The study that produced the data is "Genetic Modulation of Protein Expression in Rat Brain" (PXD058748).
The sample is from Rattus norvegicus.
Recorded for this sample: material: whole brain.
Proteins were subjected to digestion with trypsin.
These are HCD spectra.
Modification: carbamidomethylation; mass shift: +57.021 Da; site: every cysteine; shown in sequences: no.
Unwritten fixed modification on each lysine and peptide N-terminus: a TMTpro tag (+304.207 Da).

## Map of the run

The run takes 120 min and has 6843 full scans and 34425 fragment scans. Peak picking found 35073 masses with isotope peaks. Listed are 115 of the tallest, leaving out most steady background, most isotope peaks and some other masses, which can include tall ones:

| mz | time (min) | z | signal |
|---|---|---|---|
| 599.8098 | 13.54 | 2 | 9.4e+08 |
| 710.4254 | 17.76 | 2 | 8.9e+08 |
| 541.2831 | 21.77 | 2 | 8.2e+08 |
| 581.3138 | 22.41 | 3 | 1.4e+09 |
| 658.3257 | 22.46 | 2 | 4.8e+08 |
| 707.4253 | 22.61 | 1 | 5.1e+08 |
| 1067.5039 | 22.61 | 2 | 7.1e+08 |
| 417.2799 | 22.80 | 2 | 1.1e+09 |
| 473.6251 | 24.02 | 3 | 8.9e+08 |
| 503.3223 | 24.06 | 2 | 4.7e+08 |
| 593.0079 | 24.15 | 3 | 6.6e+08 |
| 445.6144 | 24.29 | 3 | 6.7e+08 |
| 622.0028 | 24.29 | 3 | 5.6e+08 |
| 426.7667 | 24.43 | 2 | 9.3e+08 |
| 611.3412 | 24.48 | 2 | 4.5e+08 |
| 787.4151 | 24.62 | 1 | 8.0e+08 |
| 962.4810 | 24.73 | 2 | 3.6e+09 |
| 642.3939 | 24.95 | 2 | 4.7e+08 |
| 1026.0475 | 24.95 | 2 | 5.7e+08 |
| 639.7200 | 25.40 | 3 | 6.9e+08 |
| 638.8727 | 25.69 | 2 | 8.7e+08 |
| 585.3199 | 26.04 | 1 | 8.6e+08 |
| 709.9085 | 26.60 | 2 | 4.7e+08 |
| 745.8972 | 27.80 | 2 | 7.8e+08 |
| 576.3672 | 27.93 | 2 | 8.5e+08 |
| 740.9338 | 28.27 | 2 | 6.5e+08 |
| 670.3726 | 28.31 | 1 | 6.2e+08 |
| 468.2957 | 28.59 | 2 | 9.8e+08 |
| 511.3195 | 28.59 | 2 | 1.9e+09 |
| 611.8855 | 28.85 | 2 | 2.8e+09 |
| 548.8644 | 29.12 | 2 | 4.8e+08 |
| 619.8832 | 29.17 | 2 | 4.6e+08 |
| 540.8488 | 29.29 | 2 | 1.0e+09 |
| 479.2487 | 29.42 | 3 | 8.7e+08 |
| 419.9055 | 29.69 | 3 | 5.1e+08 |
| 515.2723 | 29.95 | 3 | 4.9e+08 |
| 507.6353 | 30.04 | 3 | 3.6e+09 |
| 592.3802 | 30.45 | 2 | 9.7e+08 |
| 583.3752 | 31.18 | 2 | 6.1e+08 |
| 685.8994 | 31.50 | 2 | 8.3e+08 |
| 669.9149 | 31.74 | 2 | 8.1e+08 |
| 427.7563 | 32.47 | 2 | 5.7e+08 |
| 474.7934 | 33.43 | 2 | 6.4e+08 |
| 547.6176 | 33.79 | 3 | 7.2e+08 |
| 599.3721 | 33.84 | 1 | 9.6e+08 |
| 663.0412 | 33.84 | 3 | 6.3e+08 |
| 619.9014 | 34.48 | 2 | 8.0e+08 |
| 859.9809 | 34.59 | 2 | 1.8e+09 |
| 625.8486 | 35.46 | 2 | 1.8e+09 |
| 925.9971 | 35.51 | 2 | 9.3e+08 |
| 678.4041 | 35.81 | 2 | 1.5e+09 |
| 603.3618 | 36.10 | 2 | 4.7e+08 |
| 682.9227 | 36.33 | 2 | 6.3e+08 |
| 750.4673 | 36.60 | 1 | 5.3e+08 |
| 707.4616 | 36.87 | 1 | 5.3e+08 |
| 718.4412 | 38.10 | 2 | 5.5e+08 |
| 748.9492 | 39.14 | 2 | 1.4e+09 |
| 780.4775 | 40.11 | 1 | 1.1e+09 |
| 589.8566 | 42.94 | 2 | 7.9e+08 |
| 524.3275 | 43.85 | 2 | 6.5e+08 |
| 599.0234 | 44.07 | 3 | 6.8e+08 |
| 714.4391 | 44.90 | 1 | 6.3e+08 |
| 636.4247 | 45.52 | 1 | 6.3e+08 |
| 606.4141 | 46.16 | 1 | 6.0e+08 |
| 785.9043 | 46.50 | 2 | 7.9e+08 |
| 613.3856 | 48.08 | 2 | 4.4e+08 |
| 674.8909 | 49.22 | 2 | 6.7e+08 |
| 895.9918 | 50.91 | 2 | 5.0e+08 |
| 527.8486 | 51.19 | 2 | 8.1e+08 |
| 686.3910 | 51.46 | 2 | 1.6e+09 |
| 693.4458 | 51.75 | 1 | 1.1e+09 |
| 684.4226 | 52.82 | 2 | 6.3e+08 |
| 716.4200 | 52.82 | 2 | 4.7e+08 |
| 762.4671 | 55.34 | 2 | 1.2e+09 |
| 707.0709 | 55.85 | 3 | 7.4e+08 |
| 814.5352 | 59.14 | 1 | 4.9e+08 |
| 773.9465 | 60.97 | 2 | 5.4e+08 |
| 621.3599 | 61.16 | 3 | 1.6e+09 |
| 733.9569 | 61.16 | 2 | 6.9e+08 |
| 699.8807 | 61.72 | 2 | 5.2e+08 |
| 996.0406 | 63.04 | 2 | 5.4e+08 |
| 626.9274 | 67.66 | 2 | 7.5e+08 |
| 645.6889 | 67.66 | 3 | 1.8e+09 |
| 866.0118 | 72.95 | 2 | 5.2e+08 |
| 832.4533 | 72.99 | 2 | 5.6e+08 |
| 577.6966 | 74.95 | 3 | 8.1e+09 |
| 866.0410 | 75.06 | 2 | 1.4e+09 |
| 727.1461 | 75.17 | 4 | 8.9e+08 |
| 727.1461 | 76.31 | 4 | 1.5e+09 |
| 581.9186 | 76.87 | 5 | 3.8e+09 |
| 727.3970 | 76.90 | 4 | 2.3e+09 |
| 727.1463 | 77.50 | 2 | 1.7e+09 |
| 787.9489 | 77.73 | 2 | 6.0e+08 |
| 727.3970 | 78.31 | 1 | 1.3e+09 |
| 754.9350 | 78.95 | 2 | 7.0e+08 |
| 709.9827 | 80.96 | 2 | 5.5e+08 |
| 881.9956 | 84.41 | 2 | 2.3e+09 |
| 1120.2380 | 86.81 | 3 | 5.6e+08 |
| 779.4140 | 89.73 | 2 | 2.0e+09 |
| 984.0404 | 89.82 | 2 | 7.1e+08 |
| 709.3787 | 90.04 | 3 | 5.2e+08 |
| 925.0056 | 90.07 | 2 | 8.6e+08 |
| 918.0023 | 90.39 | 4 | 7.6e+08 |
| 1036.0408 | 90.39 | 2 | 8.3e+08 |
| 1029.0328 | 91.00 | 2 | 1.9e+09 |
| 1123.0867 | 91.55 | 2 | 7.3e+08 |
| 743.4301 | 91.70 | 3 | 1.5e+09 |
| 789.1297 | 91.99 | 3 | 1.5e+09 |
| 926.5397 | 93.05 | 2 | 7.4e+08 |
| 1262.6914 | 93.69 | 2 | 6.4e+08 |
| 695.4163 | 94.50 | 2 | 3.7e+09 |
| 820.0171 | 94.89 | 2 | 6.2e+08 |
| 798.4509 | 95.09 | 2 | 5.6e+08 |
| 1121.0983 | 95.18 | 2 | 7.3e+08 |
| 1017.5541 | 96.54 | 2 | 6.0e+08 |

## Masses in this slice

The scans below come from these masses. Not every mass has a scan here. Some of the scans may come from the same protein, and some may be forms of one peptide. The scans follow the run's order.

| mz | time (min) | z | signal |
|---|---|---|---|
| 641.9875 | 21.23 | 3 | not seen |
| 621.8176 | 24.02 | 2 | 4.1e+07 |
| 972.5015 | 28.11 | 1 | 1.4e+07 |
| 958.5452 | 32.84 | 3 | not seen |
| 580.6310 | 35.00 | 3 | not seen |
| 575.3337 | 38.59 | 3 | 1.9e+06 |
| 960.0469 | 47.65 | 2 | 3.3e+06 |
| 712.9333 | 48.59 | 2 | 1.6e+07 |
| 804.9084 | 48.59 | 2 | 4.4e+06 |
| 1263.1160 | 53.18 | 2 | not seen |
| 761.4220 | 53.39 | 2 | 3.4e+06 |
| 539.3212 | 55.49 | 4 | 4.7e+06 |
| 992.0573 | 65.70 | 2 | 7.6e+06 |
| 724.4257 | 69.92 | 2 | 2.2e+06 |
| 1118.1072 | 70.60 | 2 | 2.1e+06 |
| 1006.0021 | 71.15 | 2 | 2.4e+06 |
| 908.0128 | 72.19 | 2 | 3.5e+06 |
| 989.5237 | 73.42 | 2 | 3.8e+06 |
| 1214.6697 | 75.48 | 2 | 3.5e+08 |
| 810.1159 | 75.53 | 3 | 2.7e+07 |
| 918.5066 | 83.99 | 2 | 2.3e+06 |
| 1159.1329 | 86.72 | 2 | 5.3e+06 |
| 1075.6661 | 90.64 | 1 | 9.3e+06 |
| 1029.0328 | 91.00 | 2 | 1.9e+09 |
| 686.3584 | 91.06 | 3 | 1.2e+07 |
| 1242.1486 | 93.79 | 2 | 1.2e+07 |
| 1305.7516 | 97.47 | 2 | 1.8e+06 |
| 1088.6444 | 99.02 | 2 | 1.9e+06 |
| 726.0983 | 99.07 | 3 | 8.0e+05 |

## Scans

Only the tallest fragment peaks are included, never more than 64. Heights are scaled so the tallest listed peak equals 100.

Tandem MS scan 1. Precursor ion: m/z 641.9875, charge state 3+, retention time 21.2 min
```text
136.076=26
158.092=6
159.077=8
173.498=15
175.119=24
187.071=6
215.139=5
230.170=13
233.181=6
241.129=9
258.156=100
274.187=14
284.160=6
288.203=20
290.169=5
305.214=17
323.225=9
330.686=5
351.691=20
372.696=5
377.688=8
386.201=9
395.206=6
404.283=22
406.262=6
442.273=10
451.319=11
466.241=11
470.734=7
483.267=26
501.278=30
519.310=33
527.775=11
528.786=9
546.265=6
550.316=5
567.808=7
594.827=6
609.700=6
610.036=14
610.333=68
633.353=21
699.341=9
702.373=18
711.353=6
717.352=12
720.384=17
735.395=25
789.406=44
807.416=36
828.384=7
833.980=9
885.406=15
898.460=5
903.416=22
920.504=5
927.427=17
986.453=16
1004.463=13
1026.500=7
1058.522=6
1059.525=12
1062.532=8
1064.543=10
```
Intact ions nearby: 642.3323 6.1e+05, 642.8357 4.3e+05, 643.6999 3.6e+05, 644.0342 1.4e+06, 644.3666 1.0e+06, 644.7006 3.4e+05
Candidates, best first: {"VDNSSLTGESEPQTR": 0.99}
Protein: Sodium/potassium-transporting ATPase subunit alpha-1 (Atp1a1, P06685) (or a close relative)
Interpreted peaks:
ion	m/z
y1 +R	175.12
y4 +PQT	501.28
y6 +SE	717.35
y8 +GE	903.42
y9 +T	1004.46
b1 +V	404.28
b2 +D	519.31
b3 +N	633.35
b4 +S	720.38
b5 +S	807.42
b6 +L	920.50
y1-NH3	158.09
y2-H2O	258.16
y4-H2O	483.27
y6-H2O	699.34
y7-H2O	828.38
y8-H2O	885.41
y9-H2O	986.45
b4-H2O	702.37
b5-H2O	789.41
int. TG	159.08
int. GE	187.07
int. LT	215.14
cleaved tag	305.21

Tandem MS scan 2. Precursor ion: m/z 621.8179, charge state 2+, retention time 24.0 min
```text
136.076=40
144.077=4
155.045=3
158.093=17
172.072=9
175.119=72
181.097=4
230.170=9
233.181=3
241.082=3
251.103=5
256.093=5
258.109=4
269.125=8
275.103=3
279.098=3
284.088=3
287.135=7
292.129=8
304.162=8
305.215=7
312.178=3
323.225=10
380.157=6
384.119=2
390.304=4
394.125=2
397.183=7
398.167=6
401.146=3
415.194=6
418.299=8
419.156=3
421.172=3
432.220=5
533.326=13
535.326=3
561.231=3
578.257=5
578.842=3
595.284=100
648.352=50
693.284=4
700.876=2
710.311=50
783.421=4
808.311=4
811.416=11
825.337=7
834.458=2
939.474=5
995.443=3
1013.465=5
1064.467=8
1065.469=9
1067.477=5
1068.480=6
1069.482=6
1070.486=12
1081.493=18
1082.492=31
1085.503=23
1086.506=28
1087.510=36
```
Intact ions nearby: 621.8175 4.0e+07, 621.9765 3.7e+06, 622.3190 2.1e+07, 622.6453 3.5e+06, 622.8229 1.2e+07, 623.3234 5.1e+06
Candidates, best first: {"LDDYQER": 0.99}
Protein: Caprin-1 (Caprin1, Q5M9G3)
Interpreted peaks:
ion	m/z
y1 +R	175.12
y2 +E	304.16
y3 +Q	432.22
y4 +Y	595.28
y5 +D	710.31
y6 +D	825.34
b1 +L	418.30
b2 +D	533.33
b3 +D	648.35
b4 +Y	811.42
b5 +Q	939.47
y1-NH3	158.09
y2-NH3	287.14
y3-NH3	415.19
y4-NH3	578.26
y5-NH3	693.28
y6-NH3	808.31
a1	390.30
a4	783.42
int. DY-CO	251.10
int. QE	258.11
int. DY	279.10
int. YQ	292.13
int. DDY	394.13
int. YQE	421.17
immonium Y	136.08
cleaved tag	305.22

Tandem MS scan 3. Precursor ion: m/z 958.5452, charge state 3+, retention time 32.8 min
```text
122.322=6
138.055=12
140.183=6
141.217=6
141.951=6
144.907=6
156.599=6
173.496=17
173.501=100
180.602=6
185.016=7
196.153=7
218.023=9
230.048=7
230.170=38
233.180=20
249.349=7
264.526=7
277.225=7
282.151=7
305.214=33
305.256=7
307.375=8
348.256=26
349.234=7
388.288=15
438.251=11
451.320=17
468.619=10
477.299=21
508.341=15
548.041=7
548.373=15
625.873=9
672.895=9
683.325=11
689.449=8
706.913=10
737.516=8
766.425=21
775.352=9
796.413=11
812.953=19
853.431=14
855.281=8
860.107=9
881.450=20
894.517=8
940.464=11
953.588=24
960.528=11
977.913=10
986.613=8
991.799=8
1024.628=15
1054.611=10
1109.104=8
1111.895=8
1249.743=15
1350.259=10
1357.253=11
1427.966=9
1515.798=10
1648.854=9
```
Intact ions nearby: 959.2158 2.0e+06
Candidates, best first: {"KTDAPQPDVKDEEGK": 0.99}
Protein: Calnexin (Canx, P35565)
Interpreted peaks:
ion	m/z
y1 +K	451.32
y2 +G	508.34
y4 +EE	766.43
y5 +D	881.45
y7²⁺ +VK	706.91
y9²⁺ +PD	812.95
b1 +K	737.52
b3 +TD	953.59
b3²⁺	477.30
b4 +A	1024.63
b6 +PQ	1249.74
b11²⁺	1054.61
cleaved tag	305.21

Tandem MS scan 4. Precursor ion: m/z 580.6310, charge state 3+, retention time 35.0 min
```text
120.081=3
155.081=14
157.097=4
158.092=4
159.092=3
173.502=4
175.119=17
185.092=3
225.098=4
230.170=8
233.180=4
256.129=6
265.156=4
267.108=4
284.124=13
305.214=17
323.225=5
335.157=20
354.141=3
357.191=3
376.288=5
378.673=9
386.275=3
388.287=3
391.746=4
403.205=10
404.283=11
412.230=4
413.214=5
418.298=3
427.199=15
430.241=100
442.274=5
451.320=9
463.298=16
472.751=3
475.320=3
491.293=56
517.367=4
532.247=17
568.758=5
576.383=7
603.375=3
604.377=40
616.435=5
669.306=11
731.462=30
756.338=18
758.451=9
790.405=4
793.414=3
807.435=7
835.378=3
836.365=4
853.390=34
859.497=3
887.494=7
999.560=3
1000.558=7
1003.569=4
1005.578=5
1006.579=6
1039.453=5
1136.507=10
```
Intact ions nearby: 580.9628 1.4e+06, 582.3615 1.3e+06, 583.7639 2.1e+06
Candidates, best first: {"WLPGEPSHENNR": 0.99}
Protein: Macrophage mannose receptor 1 (Mrc1, D3ZD31)
Interpreted peaks:
ion	m/z
y1 +R	175.12
y3 +NN	403.21
y4 +E	532.25
y5 +H	669.31
y5²⁺	335.16
y6 +S	756.34
y6²⁺	378.67
y7 +P	853.39
y7²⁺	427.20
y9 +GE	1039.45
y10 +P	1136.51
y10²⁺	568.76
b1 +W	491.29
b2 +L	604.38
b4 +PG	758.45
b5 +E	887.49
y1-NH3	158.09
y7-H2O	835.38
y7-NH3	836.37
a1	463.30
a2	576.38
a5	859.50
int. PG	155.08
int. PS-CO	157.10
int. PS	185.09
int. SH	225.10
int. HE	267.11
int. PGE	284.12
int. SHE	354.14
immonium W	159.09
cleaved tag	305.21

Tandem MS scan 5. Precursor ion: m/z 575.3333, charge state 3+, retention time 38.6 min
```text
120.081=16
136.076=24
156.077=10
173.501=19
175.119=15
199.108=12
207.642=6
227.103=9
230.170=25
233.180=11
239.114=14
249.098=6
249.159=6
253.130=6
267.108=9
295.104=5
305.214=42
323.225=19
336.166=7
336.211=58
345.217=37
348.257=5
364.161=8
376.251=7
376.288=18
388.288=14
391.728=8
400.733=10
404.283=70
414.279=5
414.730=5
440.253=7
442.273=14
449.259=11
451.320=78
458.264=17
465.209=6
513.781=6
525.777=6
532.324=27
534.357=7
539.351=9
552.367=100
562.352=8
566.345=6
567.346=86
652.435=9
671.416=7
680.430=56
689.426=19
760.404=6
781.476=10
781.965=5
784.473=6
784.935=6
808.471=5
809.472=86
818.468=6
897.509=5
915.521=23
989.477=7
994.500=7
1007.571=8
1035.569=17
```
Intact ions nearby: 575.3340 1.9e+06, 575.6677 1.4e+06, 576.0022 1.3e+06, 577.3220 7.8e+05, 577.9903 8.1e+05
Candidates, best first: {"VYLEPEHTK": 0.99}
Protein: MOB kinase activator 2 (Mob2, A0ABK0LBN8)
Interpreted peaks:
ion	m/z
y1 +K	451.32
y2 +T	552.37
y3 +H	689.43
y3²⁺	345.22
y4 +E	818.47
y5 +P	915.52
y5²⁺	458.26
b1 +V	404.28
b2 +Y	567.35
b3 +L	680.43
b4 +E	809.47
b6 +PE	1035.57
y2-H2O	534.36
y3-H2O	671.42
y3-H2O²⁺	336.21
y4-H2O²⁺	400.73
y5-H2O	897.51
y5-H2O²⁺	449.26
y6-H2O²⁺	513.78
a1	376.29
a2	539.35
a3	652.44
a4	781.48
a6	1007.57
int. EP-CO	199.11
int. EP	227.10
int. HT	239.11
int. EH-H2O	249.10
int. EH	267.11
int. PEH	364.16
int. PEHT	465.21
immonium Y	136.08
cleaved tag	305.21

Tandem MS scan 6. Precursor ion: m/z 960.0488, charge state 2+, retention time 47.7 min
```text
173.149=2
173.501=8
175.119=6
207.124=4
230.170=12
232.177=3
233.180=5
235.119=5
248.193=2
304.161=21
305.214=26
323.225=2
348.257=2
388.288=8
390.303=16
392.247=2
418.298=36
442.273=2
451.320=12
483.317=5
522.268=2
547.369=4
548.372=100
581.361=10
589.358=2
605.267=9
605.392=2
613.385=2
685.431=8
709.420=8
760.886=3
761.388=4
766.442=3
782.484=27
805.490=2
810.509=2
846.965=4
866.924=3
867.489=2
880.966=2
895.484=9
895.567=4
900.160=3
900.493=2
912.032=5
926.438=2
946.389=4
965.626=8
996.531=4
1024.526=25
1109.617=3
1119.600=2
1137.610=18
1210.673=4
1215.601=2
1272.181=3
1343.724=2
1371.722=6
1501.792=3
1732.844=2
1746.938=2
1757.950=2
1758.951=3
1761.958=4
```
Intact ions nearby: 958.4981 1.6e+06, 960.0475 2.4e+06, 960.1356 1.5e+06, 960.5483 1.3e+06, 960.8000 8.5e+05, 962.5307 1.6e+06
Candidates, best first: {"IYQGEELPHPK": 0.99}
Protein: Atlastin GTPase 2 (Atl2, A0ABK0L7Q4)
Interpreted peaks:
ion	m/z
y1 +K	451.32
y2 +P	548.37
y3 +H	685.43
y4 +P	782.48
y5 +L	895.57
y8 +GEE	1210.67
y10 +YQ	1501.79
b1 +I	418.30
b2 +Y	581.36
b3 +Q	709.42
b4 +G	766.44
b5 +E	895.48
b6 +E	1024.53
b7 +L	1137.61
b9 +PH	1371.72
b7-H2O	1119.60
a1	390.30
a5	867.49
a6	996.53
a7	1109.62
a9	1343.72
int. PH-CO	207.12
int. PH	235.12
cleaved tag	305.21

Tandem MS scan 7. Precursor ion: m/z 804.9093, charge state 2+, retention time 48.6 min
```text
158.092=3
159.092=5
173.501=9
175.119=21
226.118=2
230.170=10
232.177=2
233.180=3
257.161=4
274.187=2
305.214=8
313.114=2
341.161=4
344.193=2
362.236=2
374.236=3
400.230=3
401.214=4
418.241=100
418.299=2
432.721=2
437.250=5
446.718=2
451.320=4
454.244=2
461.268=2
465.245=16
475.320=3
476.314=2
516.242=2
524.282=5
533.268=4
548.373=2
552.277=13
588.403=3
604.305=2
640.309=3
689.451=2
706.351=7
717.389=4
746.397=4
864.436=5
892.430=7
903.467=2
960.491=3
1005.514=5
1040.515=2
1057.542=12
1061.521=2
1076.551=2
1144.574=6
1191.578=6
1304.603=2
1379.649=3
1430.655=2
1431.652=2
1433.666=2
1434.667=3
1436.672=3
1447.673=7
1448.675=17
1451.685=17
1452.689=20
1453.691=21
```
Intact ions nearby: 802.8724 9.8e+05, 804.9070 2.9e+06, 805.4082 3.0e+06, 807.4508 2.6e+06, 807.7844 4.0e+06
Candidates, best first: {"CSPGWLADGSVR": 0.99}
Protein: Brevican core protein (Bcan, P55068)
Interpreted peaks:
ion	m/z
y1 +R	175.12
y2 +V	274.19
y4 +GS	418.24
y5 +D	533.27
y6 +A	604.31
y7 +L	717.39
y8 +W	903.47
y9 +G	960.49
y10 +P	1057.54
y11 +S	1144.57
b1 +C	465.25
b2 +S	552.28
b4 +PG	706.35
b5 +W	892.43
b6 +L	1005.51
b7 +A	1076.55
b8 +D	1191.58
y1-NH3	158.09
y2-NH3	257.16
y3-NH3	344.19
y4-H2O	400.23
y4-NH3	401.21
y5-NH3	516.24
y10-NH3	1040.52
a1	437.25
a2	524.28
a5	864.44
int. PGW	341.16
int. PGWL	454.24
int. PGWLAD	640.31
immonium W	159.09
cleaved tag	305.21

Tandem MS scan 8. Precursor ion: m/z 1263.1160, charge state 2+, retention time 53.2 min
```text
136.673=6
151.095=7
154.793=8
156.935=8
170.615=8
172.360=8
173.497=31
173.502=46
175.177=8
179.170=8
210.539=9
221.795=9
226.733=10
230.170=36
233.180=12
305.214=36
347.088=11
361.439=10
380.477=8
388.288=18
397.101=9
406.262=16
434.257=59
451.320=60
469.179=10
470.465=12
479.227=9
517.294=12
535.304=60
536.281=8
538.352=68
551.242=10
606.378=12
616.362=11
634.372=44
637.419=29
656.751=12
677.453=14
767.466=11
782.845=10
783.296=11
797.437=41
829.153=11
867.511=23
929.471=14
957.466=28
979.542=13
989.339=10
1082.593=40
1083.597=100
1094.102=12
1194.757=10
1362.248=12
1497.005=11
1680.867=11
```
Candidates, best first: {"ETVYCLNDDDETEVSK": 0.99}
Protein: X-ray repair cross complementing 5 (Xrcc5, A0ABK0LB79)
Interpreted peaks:
ion	m/z
y1 +K	451.32
y2 +S	538.35
y3 +V	637.42
y5 +TE	867.51
b1 +E	434.26
b2 +T	535.30
b3 +V	634.37
b4 +Y	797.44
b5 +C	957.47
b2-H2O	517.29
b3-H2O	616.36
a1	406.26
a3	606.38
a5	929.47
cleaved tag	305.21

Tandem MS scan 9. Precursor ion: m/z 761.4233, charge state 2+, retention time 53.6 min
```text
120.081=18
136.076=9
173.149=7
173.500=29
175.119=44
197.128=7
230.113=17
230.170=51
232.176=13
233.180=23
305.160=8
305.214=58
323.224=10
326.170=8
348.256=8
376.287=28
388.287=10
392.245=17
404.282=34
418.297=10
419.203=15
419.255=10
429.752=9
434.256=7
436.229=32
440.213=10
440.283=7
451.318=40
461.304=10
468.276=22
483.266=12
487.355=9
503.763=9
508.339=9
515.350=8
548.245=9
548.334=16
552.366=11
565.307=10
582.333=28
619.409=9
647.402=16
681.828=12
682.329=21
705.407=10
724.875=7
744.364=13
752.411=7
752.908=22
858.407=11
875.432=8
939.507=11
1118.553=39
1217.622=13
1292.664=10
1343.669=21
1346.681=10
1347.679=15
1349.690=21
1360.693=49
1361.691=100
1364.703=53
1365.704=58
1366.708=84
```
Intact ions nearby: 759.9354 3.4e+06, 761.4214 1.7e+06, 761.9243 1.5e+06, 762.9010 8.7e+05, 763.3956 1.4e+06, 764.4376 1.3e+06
Candidates, best first: {"VGSVNPVENFR": 0.99}
Protein: X-ray repair cross complementing 5 (Xrcc5, A0ABK0LB79)
Interpreted peaks:
ion	m/z
y1 +R	175.12
y3 +NF	436.23
y7	875.43
y10 +GSV	1118.55
b1 +V	404.28
b2 +G	461.30
b3 +S	548.33
b4 +V	647.40
y2-NH3	305.16
y3-NH3	419.20
y4-NH3	548.25
y6-NH3	744.36
y7-NH3	858.41
a1	376.29
a4	619.41
parent-H2O²⁺	752.41
parent-NH3²⁺	752.91
int. PVE	326.17
int. NPVE	440.21
immonium F	120.08
cleaved tag	305.21

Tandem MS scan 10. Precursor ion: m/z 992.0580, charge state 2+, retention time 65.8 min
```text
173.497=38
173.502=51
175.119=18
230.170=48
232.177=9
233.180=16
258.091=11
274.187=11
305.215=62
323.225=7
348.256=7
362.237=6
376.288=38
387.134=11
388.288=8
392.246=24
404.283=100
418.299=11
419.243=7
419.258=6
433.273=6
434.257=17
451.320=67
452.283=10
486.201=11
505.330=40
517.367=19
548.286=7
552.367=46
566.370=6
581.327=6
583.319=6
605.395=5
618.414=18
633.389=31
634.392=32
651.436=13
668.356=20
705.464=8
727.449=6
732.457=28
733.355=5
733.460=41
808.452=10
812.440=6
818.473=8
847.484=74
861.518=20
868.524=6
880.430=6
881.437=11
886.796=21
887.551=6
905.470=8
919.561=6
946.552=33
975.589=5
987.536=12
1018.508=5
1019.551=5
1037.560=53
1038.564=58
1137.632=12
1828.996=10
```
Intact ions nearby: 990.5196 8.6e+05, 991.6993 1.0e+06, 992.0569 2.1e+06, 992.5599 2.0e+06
Candidates, best first: {"VTLNDVPCEVTK": 0.99}
Protein: Plexin-B2 (Plxnb2, A6K7K6)
Interpreted peaks:
ion	m/z
y1 +K	451.32
y2 +T	552.37
y3 +V	651.44
y6 +PCE	1037.56
b1 +V	404.28
b2 +T	505.33
b3 +L	618.41
b4 +N	732.46
b5 +D	847.48
b6 +V	946.55
y6-H2O	1019.55
a1	376.29
int. PCE	387.13
int. VPCE	486.20
cleaved tag	305.22
y6 M+1	1038.56

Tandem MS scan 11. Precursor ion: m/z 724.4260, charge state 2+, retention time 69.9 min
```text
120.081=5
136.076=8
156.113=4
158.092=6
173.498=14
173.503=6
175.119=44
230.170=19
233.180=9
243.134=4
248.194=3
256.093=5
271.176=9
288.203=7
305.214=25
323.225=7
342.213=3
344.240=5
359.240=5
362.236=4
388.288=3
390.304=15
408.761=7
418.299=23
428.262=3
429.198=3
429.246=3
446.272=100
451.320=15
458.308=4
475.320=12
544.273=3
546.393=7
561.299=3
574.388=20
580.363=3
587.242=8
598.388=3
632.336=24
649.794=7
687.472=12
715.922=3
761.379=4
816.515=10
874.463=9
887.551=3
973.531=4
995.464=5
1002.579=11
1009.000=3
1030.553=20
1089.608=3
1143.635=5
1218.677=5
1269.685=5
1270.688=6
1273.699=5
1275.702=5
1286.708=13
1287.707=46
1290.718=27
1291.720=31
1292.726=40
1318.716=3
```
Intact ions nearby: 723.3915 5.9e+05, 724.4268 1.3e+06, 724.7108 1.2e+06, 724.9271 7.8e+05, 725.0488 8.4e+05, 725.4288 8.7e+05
Candidates, best first: {"LGVLEADSAIR": 0.99}
Protein: UPF0696 protein C11orf68 homolog (Bles03, Q566Q8)
Interpreted peaks:
ion	m/z
y1 +R	175.12
y2 +I	288.20
y3 +A	359.24
y4 +S	446.27
y5 +D	561.30
y6 +A	632.34
y7 +E	761.38
y8 +L	874.46
y9 +V	973.53
y10 +G	1030.55
b1 +L	418.30
b2 +G	475.32
b3 +V	574.39
b4 +L	687.47
b5 +E	816.52
b6 +A	887.55
b7 +D	1002.58
b8 +S	1089.61
y1-NH3	158.09
y2-NH3	271.18
y3-NH3	342.21
y4-H2O	428.26
y4-NH3	429.25
y5-NH3	544.27
a1	390.30
a3	546.39
int. LE	243.13
int. LEAD	429.20
cleaved tag	305.21

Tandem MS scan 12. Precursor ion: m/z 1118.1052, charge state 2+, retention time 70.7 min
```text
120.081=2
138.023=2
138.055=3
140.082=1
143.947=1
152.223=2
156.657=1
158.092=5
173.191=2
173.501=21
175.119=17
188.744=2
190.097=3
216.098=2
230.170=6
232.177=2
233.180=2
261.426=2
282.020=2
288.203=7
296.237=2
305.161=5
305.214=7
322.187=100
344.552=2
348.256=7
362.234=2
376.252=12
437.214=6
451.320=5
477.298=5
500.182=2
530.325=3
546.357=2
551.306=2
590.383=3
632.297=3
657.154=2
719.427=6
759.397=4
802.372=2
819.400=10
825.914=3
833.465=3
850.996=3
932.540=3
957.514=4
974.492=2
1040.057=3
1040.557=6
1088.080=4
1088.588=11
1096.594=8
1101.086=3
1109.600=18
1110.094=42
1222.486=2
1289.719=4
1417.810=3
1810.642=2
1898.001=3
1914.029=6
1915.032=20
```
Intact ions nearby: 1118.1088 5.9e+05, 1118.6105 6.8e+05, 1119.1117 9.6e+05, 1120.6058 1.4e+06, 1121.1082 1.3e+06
Candidates, best first: {"ATLENVTNLRPVGEDFR": 0.99}
Protein: CXXC motif containing zinc binding protein (Czib, Q498R7)
Interpreted peaks:
ion	m/z
y1 +R	175.12
y2 +F	322.19
y3 +D	437.21
y7	819.40
y9 +LR	1088.59
b1 +A	376.25
b2 +T	477.30
b3 +L	590.38
b4 +E	719.43
b5 +N	833.47
b6 +V	932.54
b15	1914.03
b15²⁺	957.51
y1-NH3	158.09
y2-NH3	305.16
y7-NH3	802.37
a1	348.26
parent-NH3²⁺	1109.60
int. TN	216.10
immonium F	120.08
cleaved tag	305.21
parent-NH3²⁺ M+1	1110.09

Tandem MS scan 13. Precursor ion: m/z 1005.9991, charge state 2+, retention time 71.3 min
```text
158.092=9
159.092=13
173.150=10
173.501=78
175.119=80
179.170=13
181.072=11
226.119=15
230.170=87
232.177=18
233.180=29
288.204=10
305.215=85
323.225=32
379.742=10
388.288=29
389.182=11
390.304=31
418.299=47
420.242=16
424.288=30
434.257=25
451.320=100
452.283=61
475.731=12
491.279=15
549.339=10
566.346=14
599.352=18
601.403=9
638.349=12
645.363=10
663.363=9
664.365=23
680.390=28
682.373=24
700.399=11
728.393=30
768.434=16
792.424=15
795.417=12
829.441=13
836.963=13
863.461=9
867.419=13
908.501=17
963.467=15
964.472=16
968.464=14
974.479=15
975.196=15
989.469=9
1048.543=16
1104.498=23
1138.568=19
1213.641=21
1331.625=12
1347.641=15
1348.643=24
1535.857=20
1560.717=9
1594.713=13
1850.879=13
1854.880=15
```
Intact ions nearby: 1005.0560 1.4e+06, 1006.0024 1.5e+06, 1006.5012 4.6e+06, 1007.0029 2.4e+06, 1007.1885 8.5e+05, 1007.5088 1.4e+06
Candidates, best first: {"IMDQAANPQYVWDR": 0.90}
Protein: Cytoplasmic linker associated protein 1 (Clasp1, F1LNQ9)
Interpreted peaks:
ion	m/z
y1 +R	175.12
y7	963.47
y11	1347.64
b1 +I	418.30
b2 +M	549.34
b3 +D	664.37
b4 +Q	792.42
b5 +A	863.46
b7 +AN	1048.54
y1-NH3	158.09
a1	390.30
immonium W	159.09
cleaved tag	305.22
y7 M+1	964.47
y11 M+1	1348.64
Looks chimeric with: FFETCDLDNDK/2 at m/z 1006.50, with y1 451.32, y2 566.35, b2 599.35, y3 680.39, b3 728.39, y4 795.42, b4 829.44, y5 908.50, b5 989.47, b6 1104.50, y10 1560.72

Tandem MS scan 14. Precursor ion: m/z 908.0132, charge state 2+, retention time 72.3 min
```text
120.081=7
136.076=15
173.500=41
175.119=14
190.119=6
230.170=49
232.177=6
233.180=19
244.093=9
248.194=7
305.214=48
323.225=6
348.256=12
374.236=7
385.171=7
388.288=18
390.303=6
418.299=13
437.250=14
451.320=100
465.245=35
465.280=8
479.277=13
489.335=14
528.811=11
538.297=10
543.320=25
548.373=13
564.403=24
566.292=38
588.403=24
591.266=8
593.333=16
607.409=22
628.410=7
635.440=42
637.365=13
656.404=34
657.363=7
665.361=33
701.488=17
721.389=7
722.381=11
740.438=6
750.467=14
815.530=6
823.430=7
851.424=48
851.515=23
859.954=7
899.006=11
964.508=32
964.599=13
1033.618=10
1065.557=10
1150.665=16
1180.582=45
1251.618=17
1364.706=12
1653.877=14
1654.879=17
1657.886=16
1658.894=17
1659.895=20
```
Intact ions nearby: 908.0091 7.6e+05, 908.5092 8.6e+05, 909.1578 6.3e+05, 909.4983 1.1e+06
Candidates, best first: {"CTVGEITDALK": 0.99}
Protein: Methylmalonyl-CoA mutase, mitochondrial (Mmut, D3ZKG1)
Interpreted peaks:
ion	m/z
y1 +K	451.32
y2 +L	564.40
y3 +A	635.44
y4 +D	750.47
y5 +T	851.52
y6 +I	964.60
y8 +GE	1150.67
b1 +C	465.25
b2 +T	566.29
b3 +V	665.36
b4 +G	722.38
b5 +E	851.42
b6 +I	964.51
b7 +T	1065.56
b8 +D	1180.58
b9 +A	1251.62
b10 +L	1364.71
a1	437.25
a2	538.30
a3	637.37
a5	823.43
parent-H2O²⁺	899.01
cleaved tag	305.21

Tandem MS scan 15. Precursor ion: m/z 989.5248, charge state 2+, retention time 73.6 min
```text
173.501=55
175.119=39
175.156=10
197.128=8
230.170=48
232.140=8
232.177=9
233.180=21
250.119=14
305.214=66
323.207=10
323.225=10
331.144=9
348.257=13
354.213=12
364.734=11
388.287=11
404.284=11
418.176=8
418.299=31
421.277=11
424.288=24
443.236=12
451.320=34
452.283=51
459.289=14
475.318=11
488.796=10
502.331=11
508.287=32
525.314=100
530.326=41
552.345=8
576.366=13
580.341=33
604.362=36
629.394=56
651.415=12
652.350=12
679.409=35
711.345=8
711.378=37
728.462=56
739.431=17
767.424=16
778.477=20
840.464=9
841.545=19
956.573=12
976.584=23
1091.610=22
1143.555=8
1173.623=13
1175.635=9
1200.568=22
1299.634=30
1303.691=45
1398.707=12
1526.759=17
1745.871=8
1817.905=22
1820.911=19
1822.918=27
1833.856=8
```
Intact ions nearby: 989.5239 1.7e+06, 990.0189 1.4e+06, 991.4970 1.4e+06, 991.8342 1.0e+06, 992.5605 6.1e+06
Candidates, best first: {"FQVVSCIEGEPGPVR": 0.99}
Protein: Katanin p80 WD40 repeat-containing subunit B1 (Katnb1, A0A0G2JX20)
Interpreted peaks:
ion	m/z
y1 +R	175.12
y5	525.31
y7 +GE	711.38
y11	1200.57
y12 +V	1299.63
y13 +V	1398.71
y14 +Q	1526.76
b1 +F	452.28
b2 +Q	580.34
b3 +V	679.41
b4 +V	778.48
y3-NH3	354.21
y5-NH3	508.29
a1	424.29
a2	552.35
a3	651.42
cleaved tag	305.21

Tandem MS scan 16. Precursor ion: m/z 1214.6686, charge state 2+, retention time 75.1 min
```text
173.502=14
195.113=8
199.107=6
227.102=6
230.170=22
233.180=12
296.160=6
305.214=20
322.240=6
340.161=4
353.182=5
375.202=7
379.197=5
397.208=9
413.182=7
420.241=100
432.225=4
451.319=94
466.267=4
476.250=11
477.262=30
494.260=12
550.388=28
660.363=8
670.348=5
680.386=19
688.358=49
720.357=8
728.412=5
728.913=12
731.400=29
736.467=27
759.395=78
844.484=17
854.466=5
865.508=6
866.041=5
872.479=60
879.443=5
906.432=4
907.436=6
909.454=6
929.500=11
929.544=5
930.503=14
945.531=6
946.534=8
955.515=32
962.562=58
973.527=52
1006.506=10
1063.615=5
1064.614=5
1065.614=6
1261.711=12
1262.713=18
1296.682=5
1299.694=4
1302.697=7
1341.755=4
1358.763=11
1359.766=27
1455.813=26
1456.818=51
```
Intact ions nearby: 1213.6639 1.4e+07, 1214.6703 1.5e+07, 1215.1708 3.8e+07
Candidates, best first: {"DGPNALTPPPTTPEWVK": 0.99}
Protein: Sodium/potassium-transporting ATPase subunit alpha-1 (Atp1a1, P06685) (or a close relative)
Interpreted peaks:
ion	m/z
y1 +K	451.32
y2 +V	550.39
y3 +W	736.47
y4 +E	865.51
y5 +P	962.56
y6 +T	1063.62
y8 +PT	1261.71
y9 +P	1358.76
y10 +P	1455.81
y10²⁺	728.41
b1 +D	420.24
b2 +G	477.26
b4 +PN	688.36
b5 +A	759.40
b6 +L	872.48
b7 +T	973.53
y5-NH3	945.53
b4-H2O	670.35
b6-H2O	854.47
b7-H2O	955.52
a4	660.36
a5	731.40
a6	844.48
int. PP	195.11
int. TP	199.11
int. PE	227.10
int. TPP	296.16
int. GPNA	340.16
int. PPTT	397.21
int. PEW	413.18
int. PPPTT	494.26
cleaved tag	305.21
y6 M+1	1064.61
y6 M+2	1065.61
y8 M+1	1262.71

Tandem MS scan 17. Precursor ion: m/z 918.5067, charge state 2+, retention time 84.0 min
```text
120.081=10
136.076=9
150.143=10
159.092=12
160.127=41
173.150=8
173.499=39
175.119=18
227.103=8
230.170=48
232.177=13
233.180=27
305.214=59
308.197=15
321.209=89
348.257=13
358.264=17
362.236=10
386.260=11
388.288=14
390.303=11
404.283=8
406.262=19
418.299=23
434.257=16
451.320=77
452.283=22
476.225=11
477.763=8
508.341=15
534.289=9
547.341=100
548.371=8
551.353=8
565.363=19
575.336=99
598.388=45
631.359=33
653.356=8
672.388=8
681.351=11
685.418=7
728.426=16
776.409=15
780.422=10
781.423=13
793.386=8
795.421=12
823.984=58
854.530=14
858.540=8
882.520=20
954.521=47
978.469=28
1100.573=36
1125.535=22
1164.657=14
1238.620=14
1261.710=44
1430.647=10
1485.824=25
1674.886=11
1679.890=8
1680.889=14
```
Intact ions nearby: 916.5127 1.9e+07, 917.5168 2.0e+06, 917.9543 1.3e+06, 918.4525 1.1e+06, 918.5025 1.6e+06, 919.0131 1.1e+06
Candidates, best first: {"LNEDSDFIFK": 0.75}
Protein: Myocyte enhancer factor 2a (Mef2a, A0A8I6AYJ3), if the peptide is right
Interpreted peaks:
ion	m/z
y1 +K	451.32
y2 +F	598.39
y4 +FI	858.54
b1 +L	418.30
b4 +NED	776.41
b6 +SD	978.47
b7 +F	1125.54
b8 +I	1238.62
a1	390.30
immonium F	120.08
cleaved tag	305.21

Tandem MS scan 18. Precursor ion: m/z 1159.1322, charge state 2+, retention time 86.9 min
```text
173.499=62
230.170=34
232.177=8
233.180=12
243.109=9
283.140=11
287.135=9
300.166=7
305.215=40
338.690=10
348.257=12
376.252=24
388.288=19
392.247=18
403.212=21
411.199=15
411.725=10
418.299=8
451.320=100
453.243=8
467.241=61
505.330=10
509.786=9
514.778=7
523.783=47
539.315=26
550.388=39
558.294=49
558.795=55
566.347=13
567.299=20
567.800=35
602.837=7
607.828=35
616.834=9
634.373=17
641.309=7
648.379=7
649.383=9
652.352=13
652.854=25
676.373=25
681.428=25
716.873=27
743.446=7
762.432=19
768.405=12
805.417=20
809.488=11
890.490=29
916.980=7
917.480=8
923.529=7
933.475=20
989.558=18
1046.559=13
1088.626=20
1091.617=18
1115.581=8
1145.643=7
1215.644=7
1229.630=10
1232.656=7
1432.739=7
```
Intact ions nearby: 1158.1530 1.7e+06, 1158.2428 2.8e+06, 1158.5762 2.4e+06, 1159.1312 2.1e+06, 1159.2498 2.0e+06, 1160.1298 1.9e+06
Candidates, best first: {"SIEQQVVGFSGLSDDK": 0.99}
Protein: BAG family molecular chaperone regulator 5 (Bag5, Q5QJC9)
Interpreted peaks:
ion	m/z
y1 +K	451.32
y2 +D	566.35
y4 +SD	768.41
y9	1229.63
b1 +S	392.25
b2 +I	505.33
b3 +E	634.37
b4 +Q	762.43
b5 +Q	890.49
b6 +V	989.56
b7 +V	1088.63
b8 +G	1145.64
cleaved tag	305.22

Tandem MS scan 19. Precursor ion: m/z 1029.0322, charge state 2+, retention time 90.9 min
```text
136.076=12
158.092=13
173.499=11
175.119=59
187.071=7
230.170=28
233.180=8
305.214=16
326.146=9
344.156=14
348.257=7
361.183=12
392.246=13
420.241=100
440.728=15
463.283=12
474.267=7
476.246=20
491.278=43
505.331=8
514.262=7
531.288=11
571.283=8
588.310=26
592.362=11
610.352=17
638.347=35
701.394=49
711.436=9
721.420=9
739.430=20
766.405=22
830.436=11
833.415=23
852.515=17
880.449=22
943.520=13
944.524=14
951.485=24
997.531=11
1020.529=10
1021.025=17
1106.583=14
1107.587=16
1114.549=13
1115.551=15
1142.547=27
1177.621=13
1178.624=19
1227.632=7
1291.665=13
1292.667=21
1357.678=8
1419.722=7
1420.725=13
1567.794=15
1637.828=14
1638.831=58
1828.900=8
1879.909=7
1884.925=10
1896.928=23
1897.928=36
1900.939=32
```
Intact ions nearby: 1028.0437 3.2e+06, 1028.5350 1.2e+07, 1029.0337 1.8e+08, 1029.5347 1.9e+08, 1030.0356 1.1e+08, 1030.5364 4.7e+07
Candidates, best first: {"DAFQNAYLELGGLGER": 0.99}
Protein: Sodium/potassium-transporting ATPase subunit alpha-1 (Atp1a1, P06685)
Interpreted peaks:
ion	m/z
y1 +R	175.12
y3 +GE	361.18
y4 +L	474.27
y5 +G	531.29
y6 +G	588.31
y7 +L	701.39
y8 +E	830.44
y9 +L	943.52
y10 +Y	1106.58
y11 +A	1177.62
y12 +N	1291.67
y13 +Q	1419.72
y15 +AF	1637.83
b1 +D	420.24
b2 +A	491.28
b3 +F	638.35
b4 +Q	766.41
b5 +N	880.45
b6 +A	951.49
b7 +Y	1114.55
b8 +L	1227.63
y1-NH3	158.09
y3-NH3	344.16
y5-NH3	514.26
y6-NH3	571.28
a1	392.25
a2	463.28
a3	610.35
parent-NH3²⁺	1020.53
int. GE	187.07
immonium Y	136.08
cleaved tag	305.21
y9 M+1	944.52
parent-NH3²⁺ M+1	1021.03
y10 M+1	1107.59
b7 M+1	1115.55
y11 M+1	1178.62

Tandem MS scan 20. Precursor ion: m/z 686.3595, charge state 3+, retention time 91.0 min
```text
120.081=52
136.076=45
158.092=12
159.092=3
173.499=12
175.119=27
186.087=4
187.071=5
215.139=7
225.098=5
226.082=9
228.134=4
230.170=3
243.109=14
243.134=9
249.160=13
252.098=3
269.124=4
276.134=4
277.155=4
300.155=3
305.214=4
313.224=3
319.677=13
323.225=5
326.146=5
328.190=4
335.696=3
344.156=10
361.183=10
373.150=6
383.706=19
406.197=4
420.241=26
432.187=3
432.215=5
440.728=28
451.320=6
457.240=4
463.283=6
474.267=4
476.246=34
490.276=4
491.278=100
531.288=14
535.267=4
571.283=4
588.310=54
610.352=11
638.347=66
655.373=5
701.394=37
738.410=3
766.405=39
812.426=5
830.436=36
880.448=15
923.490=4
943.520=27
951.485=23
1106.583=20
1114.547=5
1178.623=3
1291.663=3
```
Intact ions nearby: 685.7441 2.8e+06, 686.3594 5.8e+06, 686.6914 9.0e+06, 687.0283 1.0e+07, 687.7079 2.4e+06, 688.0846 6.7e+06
Same neutral mass as scan 19, at another charge and at about the same time. Shared peaks include scan 19's y4, y5, y6, y7, y8, y9, y10 and y12.
Candidates, best first: {"DAFQNAYLELGGLGER": 0.99}
Protein: Sodium/potassium-transporting ATPase subunit alpha-1 (Atp1a1, P06685)
Interpreted peaks:
ion	m/z
y1 +R	175.12
y3 +GE	361.18
y4 +L	474.27
y5 +G	531.29
y6 +G	588.31
y7 +L	701.39
y8 +E	830.44
y9 +L	943.52
y10 +Y	1106.58
y12 +NA	1291.66
b1 +D	420.24
b2 +A	491.28
b3 +F	638.35
b4 +Q	766.41
b5 +N	880.45
b6 +A	951.49
b7 +Y	1114.55
y1-NH3	158.09
y3-NH3	344.16
y4-NH3	457.24
y6-NH3	571.28
y8-H2O	812.43
a2	463.28
a3	610.35
a4	738.41
a6	923.49
int. NA	186.09
int. GE	187.07
int. LE-CO	215.14
int. LGG	228.13
int. QN	243.11
int. LE	243.13
int. YL-CO	249.16
int. FQ	276.13
int. YL	277.16
int. ELG	300.16
int. YLE	406.20
immonium F	120.08
immonium Y	136.08
cleaved tag	305.21

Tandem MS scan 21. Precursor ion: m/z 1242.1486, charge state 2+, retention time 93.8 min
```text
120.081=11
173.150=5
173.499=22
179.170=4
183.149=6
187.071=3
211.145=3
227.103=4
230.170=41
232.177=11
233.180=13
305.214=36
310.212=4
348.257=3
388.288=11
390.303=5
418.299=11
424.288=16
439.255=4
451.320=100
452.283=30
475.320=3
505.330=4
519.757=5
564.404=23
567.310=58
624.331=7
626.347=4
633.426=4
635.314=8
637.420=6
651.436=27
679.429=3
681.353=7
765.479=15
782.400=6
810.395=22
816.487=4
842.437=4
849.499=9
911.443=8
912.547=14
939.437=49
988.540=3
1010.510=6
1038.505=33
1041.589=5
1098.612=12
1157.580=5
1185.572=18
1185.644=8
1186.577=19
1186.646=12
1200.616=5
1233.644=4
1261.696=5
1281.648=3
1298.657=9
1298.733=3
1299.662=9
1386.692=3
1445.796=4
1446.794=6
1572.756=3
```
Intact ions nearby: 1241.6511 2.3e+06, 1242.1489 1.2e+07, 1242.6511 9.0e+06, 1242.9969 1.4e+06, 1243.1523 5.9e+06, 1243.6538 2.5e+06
Candidates, best first: {"FDGGEEVFLSGEFNSLK": 0.99}
Protein: 2,4-dienoyl-CoA reductase [(3E)-enoyl-CoA-producing], mitochondrial (Decr1, Q64591)
Interpreted peaks:
ion	m/z
y1 +K	451.32
y2 +L	564.40
y3 +S	651.44
y4 +N	765.48
y5 +F	912.55
y6 +E	1041.59
y7 +G	1098.61
y8 +S	1185.64
y9 +L	1298.73
y10 +F	1445.80
b1 +F	452.28
b2 +D	567.31
b3 +G	624.33
b4 +G	681.35
b5 +E	810.40
b6 +E	939.44
b7 +V	1038.51
b8 +F	1185.57
b9 +L	1298.66
y3-H2O	633.43
a1	424.29
a5	782.40
a6	911.44
a7	1010.51
a8	1157.58
parent-NH3²⁺	1233.64
int. GE	187.07
immonium F	120.08
cleaved tag	305.21
b8 M+1	1186.58
y8 M+1	1186.65
b9 M+1	1299.66
y10 M+1	1446.79

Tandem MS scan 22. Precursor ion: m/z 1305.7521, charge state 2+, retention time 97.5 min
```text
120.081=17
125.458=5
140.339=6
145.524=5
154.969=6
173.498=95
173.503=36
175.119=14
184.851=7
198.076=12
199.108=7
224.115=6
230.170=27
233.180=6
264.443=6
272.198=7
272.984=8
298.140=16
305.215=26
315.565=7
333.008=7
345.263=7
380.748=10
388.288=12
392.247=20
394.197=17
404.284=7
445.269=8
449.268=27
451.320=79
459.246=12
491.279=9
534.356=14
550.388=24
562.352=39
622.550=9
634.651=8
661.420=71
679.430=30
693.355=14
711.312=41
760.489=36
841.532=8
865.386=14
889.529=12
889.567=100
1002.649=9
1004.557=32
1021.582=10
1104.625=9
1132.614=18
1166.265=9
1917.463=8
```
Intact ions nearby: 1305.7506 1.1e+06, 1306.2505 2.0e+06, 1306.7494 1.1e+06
Candidates, best first: {"SGLVVEDQLFDTLPLEVK": 0.99}
Protein: Volume-regulated anion channel subunit LRRC8D (Lrrc8d, Q5U308)
Interpreted peaks:
ion	m/z
y1 +K	451.32
y2 +V	550.39
y3 +E	679.43
y5 +PL	889.57
y6 +L	1002.65
b1 +S	392.25
b2 +G	449.27
b3 +L	562.35
b4 +V	661.42
b5 +V	760.49
b6 +E	889.53
b7 +D	1004.56
b8 +Q	1132.61
a3	534.36
a8	1104.63
immonium F	120.08
cleaved tag	305.22

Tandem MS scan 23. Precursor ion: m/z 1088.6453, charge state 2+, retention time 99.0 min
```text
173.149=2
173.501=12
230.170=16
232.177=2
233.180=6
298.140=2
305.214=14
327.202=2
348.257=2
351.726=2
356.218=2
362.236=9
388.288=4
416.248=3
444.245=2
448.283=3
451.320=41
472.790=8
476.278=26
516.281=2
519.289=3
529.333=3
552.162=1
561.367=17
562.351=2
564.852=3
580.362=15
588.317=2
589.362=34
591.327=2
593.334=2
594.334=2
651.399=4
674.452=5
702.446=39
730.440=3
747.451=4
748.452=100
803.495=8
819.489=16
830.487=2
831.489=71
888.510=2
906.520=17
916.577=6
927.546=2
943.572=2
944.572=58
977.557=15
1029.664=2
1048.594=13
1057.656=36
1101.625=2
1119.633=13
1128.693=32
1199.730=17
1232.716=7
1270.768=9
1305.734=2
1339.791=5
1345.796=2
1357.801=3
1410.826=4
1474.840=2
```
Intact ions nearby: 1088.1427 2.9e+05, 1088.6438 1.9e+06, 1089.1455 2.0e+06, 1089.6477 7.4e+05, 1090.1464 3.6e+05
Candidates, best first: {"GNLLELLAAASAPAEK": 0.99}
Protein: von Willebrand factor A domain-containing protein 1 (Vwa1, Q642A6)
Interpreted peaks:
ion	m/z
y1 +K	451.32
y2 +E	580.36
y3 +A	651.40
y4 +P	748.45
y5 +A	819.49
y6 +S	906.52
y7 +A	977.56
y8 +A	1048.59
y9 +A	1119.63
y10 +L	1232.72
y11 +L	1345.80
y12 +E	1474.84
b1 +G	362.24
b2 +N	476.28
b3 +L	589.36
b4 +L	702.45
b5 +E	831.49
b6 +L	944.57
b7 +L	1057.66
b8 +A	1128.69
b9 +A	1199.73
b10 +A	1270.77
b11 +S	1357.80
y2-H2O	562.35
y4-H2O	730.44
y6-H2O	888.51
y9-H2O	1101.63
b6-NH3	927.55
b11-H2O	1339.79
b12-H2O	1410.83
a2	448.28
a3	561.37
a4	674.45
a5	803.50
a6	916.58
a7	1029.66
int. PAE	298.14
int. LAAA	327.20
int. LLE	356.22
cleaved tag	305.21

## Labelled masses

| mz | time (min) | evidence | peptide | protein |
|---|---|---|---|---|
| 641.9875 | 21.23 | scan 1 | VDNSSLTGESEPQTR | Atp1a1 (or a close relative) |
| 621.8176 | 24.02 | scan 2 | LDDYQER | Caprin1 |
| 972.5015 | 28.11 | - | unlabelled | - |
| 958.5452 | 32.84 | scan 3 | KTDAPQPDVKDEEGK | Canx |
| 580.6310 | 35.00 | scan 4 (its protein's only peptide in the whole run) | WLPGEPSHENNR | Mrc1 (rests on one peptide) |
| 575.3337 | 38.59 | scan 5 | VYLEPEHTK | Mob2 |
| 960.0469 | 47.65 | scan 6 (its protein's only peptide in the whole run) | IYQGEELPHPK | Atl2 (rests on one peptide) |
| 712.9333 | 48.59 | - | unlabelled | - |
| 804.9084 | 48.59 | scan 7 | CSPGWLADGSVR | Bcan |
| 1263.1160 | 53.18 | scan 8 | ETVYCLNDDDETEVSK | Xrcc5 |
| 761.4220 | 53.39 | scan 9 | VGSVNPVENFR | Xrcc5 |
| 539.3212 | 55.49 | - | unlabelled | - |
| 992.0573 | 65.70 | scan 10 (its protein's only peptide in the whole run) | VTLNDVPCEVTK | Plxnb2 (rests on one peptide) |
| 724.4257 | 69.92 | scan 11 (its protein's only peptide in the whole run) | LGVLEADSAIR | Bles03 (rests on one peptide) |
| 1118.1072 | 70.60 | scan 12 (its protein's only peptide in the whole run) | ATLENVTNLRPVGEDFR | Czib (rests on one peptide) |
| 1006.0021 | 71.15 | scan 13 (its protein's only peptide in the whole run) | IMDQAANPQYVWDR | Clasp1 (rests on one peptide) |
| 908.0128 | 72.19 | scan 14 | CTVGEITDALK | Mmut |
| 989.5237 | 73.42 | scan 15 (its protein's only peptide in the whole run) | FQVVSCIEGEPGPVR | Katnb1 (rests on one peptide) |
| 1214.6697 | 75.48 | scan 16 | DGPNALTPPPTTPEWVK | Atp1a1 (or a close relative) |
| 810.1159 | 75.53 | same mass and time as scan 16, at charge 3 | DGPNALTPPPTTPEWVK | Atp1a1 (or a close relative) |
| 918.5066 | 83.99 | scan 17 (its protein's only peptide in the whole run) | LNEDSDFIFK (uncertain) | Mef2a, if the peptide is right (rests on one peptide) |
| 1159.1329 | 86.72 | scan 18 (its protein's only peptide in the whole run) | SIEQQVVGFSGLSDDK | Bag5 (rests on one peptide) |
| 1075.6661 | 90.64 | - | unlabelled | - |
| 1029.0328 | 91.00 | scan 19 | DAFQNAYLELGGLGER | Atp1a1 |
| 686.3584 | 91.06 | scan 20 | DAFQNAYLELGGLGER | Atp1a1 |
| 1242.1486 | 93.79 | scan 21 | FDGGEEVFLSGEFNSLK | Decr1 |
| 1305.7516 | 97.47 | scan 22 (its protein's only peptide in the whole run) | SGLVVEDQLFDTLPLEVK | Lrrc8d (rests on one peptide) |
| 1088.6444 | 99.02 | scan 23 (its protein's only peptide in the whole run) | GNLLELLAAASAPAEK | Vwa1 (rests on one peptide) |
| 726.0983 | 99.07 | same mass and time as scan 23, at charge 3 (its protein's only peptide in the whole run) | GNLLELLAAASAPAEK | Vwa1 (rests on one peptide) |

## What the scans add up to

- Scans 1, 16, 19 and 20: 3 peptides of Sodium/potassium-transporting ATPase subunit alpha-1 (Atp1a1, P06685). These scans cover residues 75-91, 213-227 and 536-551 of its 1023 residues. 2 of the peptides could also come from a close relative.
- Scans 8 and 9: 2 peptides of X-ray repair cross complementing 5 (Xrcc5, A0ABK0LB79). These scans cover residues 436-451 and 734-744 of its 876 residues.